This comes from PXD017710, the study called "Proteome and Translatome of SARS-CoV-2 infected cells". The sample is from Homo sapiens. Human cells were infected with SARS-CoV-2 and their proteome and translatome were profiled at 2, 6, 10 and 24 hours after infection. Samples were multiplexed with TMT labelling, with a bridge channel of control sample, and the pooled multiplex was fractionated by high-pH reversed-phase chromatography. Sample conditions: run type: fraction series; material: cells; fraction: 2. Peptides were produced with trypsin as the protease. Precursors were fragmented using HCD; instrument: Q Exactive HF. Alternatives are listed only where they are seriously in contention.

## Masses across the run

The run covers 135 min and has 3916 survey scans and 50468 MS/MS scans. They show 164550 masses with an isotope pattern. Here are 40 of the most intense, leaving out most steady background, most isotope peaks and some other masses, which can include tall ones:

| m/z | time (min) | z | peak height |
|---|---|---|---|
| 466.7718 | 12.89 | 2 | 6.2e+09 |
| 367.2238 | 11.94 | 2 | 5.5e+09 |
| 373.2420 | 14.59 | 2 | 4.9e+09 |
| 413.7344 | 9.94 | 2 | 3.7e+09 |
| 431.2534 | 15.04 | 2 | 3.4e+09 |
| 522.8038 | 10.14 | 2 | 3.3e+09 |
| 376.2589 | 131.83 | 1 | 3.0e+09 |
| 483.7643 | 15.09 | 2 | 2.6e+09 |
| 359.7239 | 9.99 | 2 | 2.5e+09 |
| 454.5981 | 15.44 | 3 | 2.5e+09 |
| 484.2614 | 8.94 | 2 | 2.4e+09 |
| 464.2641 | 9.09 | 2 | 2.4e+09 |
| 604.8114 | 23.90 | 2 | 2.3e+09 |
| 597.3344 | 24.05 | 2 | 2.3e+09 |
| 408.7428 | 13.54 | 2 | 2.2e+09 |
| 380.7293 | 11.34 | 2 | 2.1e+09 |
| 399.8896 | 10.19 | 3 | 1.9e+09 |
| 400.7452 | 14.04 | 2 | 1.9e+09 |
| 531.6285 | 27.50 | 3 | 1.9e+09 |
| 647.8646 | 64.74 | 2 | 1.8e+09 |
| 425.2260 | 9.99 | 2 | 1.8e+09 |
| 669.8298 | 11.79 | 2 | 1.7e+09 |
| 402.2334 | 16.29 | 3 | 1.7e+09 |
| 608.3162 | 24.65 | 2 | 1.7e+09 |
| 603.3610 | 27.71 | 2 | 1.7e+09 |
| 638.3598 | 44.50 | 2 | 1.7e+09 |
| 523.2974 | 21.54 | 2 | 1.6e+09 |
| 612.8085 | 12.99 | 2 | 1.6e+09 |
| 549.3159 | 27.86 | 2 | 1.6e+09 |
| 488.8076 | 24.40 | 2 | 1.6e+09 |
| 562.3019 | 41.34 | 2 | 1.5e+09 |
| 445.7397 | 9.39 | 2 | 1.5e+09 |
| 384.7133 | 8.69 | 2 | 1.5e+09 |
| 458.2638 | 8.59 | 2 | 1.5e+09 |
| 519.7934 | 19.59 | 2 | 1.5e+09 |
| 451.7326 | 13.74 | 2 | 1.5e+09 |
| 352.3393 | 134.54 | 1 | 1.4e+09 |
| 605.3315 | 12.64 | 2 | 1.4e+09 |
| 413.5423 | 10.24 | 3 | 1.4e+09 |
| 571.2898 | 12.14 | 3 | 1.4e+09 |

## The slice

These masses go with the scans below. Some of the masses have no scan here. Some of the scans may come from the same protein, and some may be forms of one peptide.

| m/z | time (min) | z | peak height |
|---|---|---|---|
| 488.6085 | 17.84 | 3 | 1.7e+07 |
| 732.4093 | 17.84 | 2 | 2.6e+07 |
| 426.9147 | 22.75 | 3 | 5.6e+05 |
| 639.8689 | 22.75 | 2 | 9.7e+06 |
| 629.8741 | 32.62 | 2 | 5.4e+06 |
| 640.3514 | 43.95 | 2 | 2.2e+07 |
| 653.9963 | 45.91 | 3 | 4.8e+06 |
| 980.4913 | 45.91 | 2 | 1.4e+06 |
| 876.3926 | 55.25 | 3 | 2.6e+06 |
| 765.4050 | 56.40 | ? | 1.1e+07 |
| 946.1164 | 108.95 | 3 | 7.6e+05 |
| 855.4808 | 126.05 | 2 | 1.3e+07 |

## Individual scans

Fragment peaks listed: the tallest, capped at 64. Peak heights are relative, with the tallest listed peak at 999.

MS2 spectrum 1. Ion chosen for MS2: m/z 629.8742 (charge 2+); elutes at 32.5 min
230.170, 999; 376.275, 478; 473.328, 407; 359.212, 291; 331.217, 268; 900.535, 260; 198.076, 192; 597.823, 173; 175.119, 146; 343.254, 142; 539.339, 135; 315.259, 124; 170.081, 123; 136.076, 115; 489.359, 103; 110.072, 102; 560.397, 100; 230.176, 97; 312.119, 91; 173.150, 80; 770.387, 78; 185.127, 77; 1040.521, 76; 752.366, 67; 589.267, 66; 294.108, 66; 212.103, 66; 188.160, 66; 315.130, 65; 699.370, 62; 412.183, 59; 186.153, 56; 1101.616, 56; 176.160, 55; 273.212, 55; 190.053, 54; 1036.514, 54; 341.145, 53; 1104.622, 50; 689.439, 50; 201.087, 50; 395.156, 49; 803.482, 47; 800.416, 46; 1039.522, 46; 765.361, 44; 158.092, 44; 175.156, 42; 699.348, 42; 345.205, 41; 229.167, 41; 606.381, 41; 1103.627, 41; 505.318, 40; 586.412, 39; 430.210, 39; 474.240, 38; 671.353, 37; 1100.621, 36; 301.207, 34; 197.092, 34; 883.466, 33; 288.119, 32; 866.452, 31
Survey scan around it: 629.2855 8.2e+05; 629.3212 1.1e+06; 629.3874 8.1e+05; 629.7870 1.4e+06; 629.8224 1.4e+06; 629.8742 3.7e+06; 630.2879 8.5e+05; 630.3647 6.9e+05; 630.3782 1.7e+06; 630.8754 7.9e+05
Identified fragments: y1 +K(+229.16) 376.28; y2 +L 489.36; y3 +A 560.40; y4 +E 689.44; y5 +N 803.48; y6 +P 900.54; b1 +(+229.16)-E 359.21; b4 +PNE 699.35; b5 +A 770.39; b6 +L 883.47; b6-NH3 866.45; a1 331.22; a4 671.35; internal NEA 315.13; internal PNE 341.15; internal PNEA 412.18; cleaved tag 230.17
Best hit: (+229.16)-EPNEALK(+229.16) [confident, 99%]
Source protein: Protein O-mannosyl-transferase TMTC3 (TMTC3, Q6ZXV5)

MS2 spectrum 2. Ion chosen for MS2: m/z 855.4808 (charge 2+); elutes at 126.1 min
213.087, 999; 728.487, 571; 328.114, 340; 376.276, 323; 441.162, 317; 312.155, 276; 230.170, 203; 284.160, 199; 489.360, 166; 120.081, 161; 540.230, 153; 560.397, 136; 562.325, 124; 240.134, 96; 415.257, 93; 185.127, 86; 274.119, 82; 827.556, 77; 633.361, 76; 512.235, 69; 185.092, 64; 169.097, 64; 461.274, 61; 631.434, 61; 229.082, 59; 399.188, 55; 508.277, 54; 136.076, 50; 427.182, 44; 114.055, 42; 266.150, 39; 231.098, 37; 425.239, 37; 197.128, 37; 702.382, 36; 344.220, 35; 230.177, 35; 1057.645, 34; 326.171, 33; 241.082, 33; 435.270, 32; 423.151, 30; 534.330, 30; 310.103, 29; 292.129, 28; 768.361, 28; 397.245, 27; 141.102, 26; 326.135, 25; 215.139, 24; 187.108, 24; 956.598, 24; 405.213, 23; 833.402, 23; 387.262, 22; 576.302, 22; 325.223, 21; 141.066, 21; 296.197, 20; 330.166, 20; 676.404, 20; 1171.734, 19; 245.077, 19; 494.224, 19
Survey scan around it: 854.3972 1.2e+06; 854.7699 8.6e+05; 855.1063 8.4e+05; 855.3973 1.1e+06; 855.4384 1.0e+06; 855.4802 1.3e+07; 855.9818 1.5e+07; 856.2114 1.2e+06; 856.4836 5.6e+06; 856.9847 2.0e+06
Identified fragments: y1 +K(+229.16) 376.28; y2 +L 489.36; y3 +A 560.40; y4 +A 631.43; y5 +P 728.49; y6 +V 827.56; y7 +E 956.60; y8 +T 1057.65; b1 +(+42.01)-A 114.06; b2 +D 229.08; b3 +P 326.14; b4 +D 441.16; b5 +V 540.23; b4-H2O 423.15; a5 512.24; internal PAA 240.13; internal PDV 312.16; internal EVP 326.17; internal DPD 328.11; internal TEV 330.17; internal PDVL 425.24; internal DPDV 427.18; cleaved tag 230.17
Best hit: (+42.01)-ADPDVLTEVPAALK(+229.16) [confident, 99%]
Source protein: General transcription factor IIE subunit 1 (GTF2E1, P29083)

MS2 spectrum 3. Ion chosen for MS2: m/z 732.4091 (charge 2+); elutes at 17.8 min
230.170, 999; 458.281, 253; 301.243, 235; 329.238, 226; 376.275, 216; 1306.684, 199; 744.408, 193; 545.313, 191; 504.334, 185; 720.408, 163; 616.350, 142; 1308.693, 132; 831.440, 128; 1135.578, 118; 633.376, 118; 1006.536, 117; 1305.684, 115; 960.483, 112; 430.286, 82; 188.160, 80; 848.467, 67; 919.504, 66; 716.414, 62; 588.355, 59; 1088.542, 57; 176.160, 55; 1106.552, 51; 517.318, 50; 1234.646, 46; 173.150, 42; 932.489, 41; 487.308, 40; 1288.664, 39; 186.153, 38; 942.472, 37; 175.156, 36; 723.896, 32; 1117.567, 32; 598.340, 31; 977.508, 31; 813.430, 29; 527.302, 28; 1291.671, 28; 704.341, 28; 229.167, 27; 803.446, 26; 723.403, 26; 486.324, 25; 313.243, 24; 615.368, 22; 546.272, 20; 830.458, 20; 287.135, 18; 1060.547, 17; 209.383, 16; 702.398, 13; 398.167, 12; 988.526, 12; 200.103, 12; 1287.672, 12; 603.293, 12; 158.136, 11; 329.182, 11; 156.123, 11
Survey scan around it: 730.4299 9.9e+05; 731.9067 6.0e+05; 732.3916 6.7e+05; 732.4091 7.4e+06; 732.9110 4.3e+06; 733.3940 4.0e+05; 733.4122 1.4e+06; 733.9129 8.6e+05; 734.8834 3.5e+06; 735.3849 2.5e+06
Identified fragments: y1 +K(+229.16) 376.28; y2 +Q 504.33; y3 +E 633.38; y4 +S 720.41; y5 +Q 848.47; y6 +A 919.50; y7 +S 1006.54; y8 +E 1135.58; b1 +(+229.16)-V 329.24; b2 +E 458.28; b3 +S 545.31; b4 +A 616.35; b5 +Q 744.41; b6 +S 831.44; b7 +E 960.48; b8 +Q 1088.54; y2-H2O 486.32; y2-NH3 487.31; y3-H2O 615.37; y4-H2O 702.40; y5-H2O 830.46; y7-H2O 988.53; y8-H2O 1117.57; b3-H2O 527.30; b4-H2O 598.34; b6-H2O 813.43; b7-H2O 942.47; a1 301.24; a2 430.29; a3 517.32; a4 588.36; a5 716.41; a6 803.45; a7 932.49; a8 1060.55; precursor-H2O++ 723.40; precursor-NH3++ 723.90; internal AQ 200.10; internal SAQ 287.14; cleaved tag 230.17
Best hit: (+229.16)-VESAQSEQK(+229.16) [confident, 99%]
Source protein: Nuclear cap-binding protein subunit 1 (NCBP1, Q09161)

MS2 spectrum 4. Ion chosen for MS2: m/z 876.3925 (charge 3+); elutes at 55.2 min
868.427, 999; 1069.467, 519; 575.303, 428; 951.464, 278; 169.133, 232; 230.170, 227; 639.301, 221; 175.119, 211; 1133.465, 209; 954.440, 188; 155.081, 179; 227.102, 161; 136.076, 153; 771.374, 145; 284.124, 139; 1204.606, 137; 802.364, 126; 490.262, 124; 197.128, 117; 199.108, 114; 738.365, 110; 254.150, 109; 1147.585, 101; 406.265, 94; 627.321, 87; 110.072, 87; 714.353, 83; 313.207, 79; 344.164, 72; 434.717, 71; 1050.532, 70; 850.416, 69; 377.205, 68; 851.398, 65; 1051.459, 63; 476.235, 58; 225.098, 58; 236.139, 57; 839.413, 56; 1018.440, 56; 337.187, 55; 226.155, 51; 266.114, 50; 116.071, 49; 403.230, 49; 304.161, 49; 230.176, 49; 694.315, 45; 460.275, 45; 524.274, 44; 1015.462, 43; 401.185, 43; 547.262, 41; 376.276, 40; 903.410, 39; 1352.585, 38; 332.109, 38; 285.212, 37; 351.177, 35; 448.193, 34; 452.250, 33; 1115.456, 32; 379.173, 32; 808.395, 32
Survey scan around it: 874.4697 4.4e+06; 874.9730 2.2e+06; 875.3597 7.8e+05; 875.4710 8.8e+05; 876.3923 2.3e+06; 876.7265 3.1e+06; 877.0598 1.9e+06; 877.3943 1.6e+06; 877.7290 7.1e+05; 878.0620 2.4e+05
Identified fragments: y1 +R 175.12; y2 +E 304.16; y3 +V 403.23; y4 +S 490.26; y5 +H 627.32; y6 +S 714.35; y7 +G 771.37; y8 +P 868.43; y8++ 434.72; y9 +M(+15.99) 1015.46; b1 +(+229.16)-M(+15.99) 377.21; b2 +F 524.27; b3 +D 639.30; b4 +Y 802.36; b5 +T 903.41; b6 +D 1018.44; b7 +D 1133.47; y8-H2O 850.42; y8-NH3 851.40; y9-CH4SO 951.46; y10-CH4SO 1050.53; y11-CH4SO 1147.59; y12-CH4SO 1204.61; b2-CH4SO 460.28; b3-CH4SO 575.30; b4-CH4SO 738.37; b5-CH4SO 839.41; b6-CH4SO 954.44; b7-CH4SO 1069.47; b7-H2O 1115.46; b10-CH4SO 1352.59; internal GP 155.08; internal PV-CO 169.13; internal PV 197.13; internal PE-CO 199.11; internal SH 225.10; internal PE 227.10; internal GPV 254.15; internal PEG-H2O 266.11; internal PEG 284.12; internal TDD 332.11; internal PVM(+15.99) 344.16; internal PGSH 379.17; internal GPVM(+15.99) 401.19; imm. H 110.07; imm. Y 136.08; cleaved tag 230.17
Best hit: (+229.16)-M(+15.99)FDYTDDPEGPVM(+15.99)PGSHSVER [confident, 99%]
Source protein: Nuclear cap-binding protein subunit 1 (NCBP1, Q09161)

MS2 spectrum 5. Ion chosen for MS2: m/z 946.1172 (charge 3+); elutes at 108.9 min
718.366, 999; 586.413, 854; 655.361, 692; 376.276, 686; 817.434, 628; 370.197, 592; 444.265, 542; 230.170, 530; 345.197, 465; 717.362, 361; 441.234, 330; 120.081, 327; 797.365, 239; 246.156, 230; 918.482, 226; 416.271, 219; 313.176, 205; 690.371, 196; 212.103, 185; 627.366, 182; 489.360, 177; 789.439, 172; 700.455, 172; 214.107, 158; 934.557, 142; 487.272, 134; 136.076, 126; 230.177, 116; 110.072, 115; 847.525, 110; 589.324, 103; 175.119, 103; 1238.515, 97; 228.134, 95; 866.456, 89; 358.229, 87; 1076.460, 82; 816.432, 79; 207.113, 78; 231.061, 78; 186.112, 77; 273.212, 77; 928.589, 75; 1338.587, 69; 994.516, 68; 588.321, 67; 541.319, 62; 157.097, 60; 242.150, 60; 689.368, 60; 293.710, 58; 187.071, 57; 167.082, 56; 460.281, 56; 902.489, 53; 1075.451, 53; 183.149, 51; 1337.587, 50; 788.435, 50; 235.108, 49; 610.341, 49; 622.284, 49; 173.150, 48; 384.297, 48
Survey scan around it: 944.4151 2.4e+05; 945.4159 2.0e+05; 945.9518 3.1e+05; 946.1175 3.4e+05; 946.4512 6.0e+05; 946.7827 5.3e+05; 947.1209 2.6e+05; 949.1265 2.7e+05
Identified fragments: y1 +K(+229.16) 376.28; y2 +L 489.36; y3 +P 586.41; y3++ 293.71; y4 +N 700.46; y5 +F 847.53; y6 +S 934.56; b1 +(+229.16)-D 345.20; b2 +V 444.27; b3 +P 541.32; b4 +N 655.36; b6 +PN 866.46; b7 +Q 994.52; a2 416.27; a4 627.37; imm. F 120.08; cleaved tag 230.17
Best hit: (+229.16)-DVPNPNQDDDDDEGFSFNPLK(+229.16) [confident, 99%]
Source protein: Nuclear cap-binding protein subunit 1 (NCBP1, Q09161)

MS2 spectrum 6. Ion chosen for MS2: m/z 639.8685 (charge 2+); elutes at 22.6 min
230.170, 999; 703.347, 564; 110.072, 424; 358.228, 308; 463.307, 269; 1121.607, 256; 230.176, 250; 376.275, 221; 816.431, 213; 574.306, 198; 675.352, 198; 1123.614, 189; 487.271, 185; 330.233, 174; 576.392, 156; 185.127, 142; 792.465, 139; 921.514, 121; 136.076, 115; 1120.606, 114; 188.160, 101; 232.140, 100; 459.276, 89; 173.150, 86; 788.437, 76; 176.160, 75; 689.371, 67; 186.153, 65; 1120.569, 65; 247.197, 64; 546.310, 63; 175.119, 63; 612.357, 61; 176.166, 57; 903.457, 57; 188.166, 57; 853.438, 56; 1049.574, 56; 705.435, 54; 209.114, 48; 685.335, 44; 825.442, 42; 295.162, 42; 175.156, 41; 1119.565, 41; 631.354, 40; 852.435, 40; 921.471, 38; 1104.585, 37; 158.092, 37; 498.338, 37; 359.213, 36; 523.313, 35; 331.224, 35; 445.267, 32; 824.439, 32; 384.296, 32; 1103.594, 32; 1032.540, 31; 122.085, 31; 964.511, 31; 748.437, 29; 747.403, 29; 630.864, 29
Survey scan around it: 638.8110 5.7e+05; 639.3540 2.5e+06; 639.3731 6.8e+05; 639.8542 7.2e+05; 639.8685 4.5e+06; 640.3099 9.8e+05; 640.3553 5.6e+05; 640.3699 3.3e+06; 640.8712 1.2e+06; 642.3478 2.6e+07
Identified fragments: y1 +K(+229.16) 376.28; y2 +S 463.31; y3 +I 576.39; y4 +E 705.44; y5 +S 792.47; y6 +E 921.51; b1 +(+229.16)-Q 358.23; b2 +E 487.27; b3 +S 574.31; b4 +E 703.35; b5 +I 816.43; b6 +S 903.46; b4-H2O 685.34; a1 330.23; a2 459.28; a3 546.31; a4 675.35; a5 788.44; precursor-H2O++ 630.86; precursor-NH3++ 631.35; cleaved tag 230.17
Best hit: (+229.16)-QESEISK(+229.16) [confident, 98%]
Source protein: Adaptin ear-binding coat-associated protein 1 (NECAP1, Q8NC96)

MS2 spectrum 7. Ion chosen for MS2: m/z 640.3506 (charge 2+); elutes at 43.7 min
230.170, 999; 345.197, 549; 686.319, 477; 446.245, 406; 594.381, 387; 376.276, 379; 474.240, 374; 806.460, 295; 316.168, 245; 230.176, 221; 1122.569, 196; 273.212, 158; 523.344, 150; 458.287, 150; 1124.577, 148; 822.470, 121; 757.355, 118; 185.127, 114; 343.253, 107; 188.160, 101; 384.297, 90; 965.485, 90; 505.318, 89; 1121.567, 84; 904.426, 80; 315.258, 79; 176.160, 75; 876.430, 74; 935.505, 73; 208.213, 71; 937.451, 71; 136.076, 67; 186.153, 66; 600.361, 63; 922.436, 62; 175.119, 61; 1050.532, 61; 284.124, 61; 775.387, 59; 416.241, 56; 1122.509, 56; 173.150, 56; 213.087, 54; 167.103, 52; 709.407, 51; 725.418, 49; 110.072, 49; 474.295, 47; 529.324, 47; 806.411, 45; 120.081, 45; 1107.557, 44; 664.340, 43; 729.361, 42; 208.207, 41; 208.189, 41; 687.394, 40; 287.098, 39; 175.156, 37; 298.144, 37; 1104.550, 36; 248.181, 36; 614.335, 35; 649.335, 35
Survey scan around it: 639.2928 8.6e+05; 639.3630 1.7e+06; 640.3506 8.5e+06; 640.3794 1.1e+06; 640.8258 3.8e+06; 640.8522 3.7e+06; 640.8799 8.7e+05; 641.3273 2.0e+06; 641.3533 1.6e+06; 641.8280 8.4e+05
Identified fragments: y1 +K(+229.16) 376.28; y2 +F 523.34; y3 +A 594.38; y4 +D 709.41; y5 +P 806.46; y6 +E 935.51; b1 +(+229.16)-D 345.20; b2 +E 474.24; b4 +PD 686.32; b5 +A 757.36; b6 +F 904.43; a2 446.25; a5 729.36; a6 876.43; internal PD 213.09; internal PDA 284.12; imm. F 120.08; cleaved tag 230.17
Best hit: (+229.16)-DEPDAFK(+229.16) [confident, 99%]
Source protein: Prolyl 4-hydroxylase subunit alpha-1 (P4HA1, P13674)

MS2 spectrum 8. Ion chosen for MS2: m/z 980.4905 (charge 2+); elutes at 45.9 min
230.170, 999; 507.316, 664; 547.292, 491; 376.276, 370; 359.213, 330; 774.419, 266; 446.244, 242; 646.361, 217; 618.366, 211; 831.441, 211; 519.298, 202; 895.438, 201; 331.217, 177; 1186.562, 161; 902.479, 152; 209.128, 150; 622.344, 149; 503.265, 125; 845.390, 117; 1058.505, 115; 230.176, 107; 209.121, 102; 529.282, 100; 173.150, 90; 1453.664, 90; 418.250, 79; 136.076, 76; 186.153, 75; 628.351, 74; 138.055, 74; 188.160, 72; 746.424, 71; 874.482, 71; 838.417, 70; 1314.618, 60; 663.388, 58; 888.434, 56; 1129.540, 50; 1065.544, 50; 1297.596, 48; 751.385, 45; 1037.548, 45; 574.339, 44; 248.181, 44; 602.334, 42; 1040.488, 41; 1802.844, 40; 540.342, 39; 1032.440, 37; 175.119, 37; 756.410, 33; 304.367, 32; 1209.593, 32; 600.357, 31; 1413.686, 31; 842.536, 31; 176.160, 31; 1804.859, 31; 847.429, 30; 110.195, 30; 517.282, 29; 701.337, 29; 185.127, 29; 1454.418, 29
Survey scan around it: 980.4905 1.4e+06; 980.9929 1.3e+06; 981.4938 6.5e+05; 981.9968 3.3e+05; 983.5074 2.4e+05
Identified fragments: y1 +K(+229.16) 376.28; y2 +M 507.32; y3 +D 622.34; y4 +E 751.39; y5 +S 838.42; y6 +G 895.44; y7 +Y 1058.51; y8 +A 1129.54; y9 +G 1186.56; y10 +Q 1314.62; y11 +V 1413.69; b1 +(+229.16)-E 359.21; b2 +S 446.24; b3 +T 547.29; b4 +V 646.36; b5 +Q 774.42; b6 +G 831.44; b7 +A 902.48; b8 +Y 1065.54; b10 +GS 1209.59; b12 +ED 1453.66; y7-H2O 1040.49; y10-NH3 1297.60; b3-H2O 529.28; b4-H2O 628.35; b5-H2O 756.41; a1 331.22; a2 418.25; a3 519.30; a4 618.37; a5 746.42; a7 874.48; a8 1037.55; imm. Y 136.08; cleaved tag 230.17
Best hit: (+229.16)-ESTVQGAYGSEDMK(+229.16) [confident, 99%]
Source protein: General transcription factor IIE subunit 1 (GTF2E1, P29083)

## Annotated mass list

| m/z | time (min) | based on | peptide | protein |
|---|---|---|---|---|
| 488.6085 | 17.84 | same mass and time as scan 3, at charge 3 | (+229.16)-VESAQSEQK(+229.16) | NCBP1 |
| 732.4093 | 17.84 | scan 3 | (+229.16)-VESAQSEQK(+229.16) | NCBP1 |
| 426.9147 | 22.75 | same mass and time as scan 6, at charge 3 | (+229.16)-QESEISK(+229.16) | NECAP1 |
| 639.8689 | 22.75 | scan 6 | (+229.16)-QESEISK(+229.16) | NECAP1 |
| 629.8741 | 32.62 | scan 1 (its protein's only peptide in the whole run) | (+229.16)-EPNEALK(+229.16) | TMTC3 (rests on one peptide) |
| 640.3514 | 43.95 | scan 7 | (+229.16)-DEPDAFK(+229.16) | P4HA1 |
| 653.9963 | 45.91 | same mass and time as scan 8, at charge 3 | (+229.16)-ESTVQGAYGSEDMK(+229.16) | GTF2E1 |
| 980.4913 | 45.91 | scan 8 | (+229.16)-ESTVQGAYGSEDMK(+229.16) | GTF2E1 |
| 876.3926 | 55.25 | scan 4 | (+229.16)-M(+15.99)FDYTDDPEGPVM(+15.99)PGSHSVER | NCBP1 |
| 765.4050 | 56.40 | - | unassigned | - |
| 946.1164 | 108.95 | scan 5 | (+229.16)-DVPNPNQDDDDDEGFSFNPLK(+229.16) | NCBP1 |
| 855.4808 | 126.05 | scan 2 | (+42.01)-ADPDVLTEVPAALK(+229.16) | GTF2E1 |

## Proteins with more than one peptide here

- Scans 2 and 8: 2 peptides of General transcription factor IIE subunit 1 (GTF2E1, P29083). These scans cover residues 2-15 and 283-296 of its 439 residues.
- Scans 3, 4 and 5: 3 peptides of Nuclear cap-binding protein subunit 1 (NCBP1, Q09161). These scans cover residues 291-311, 523-543 and 699-707 of its 790 residues.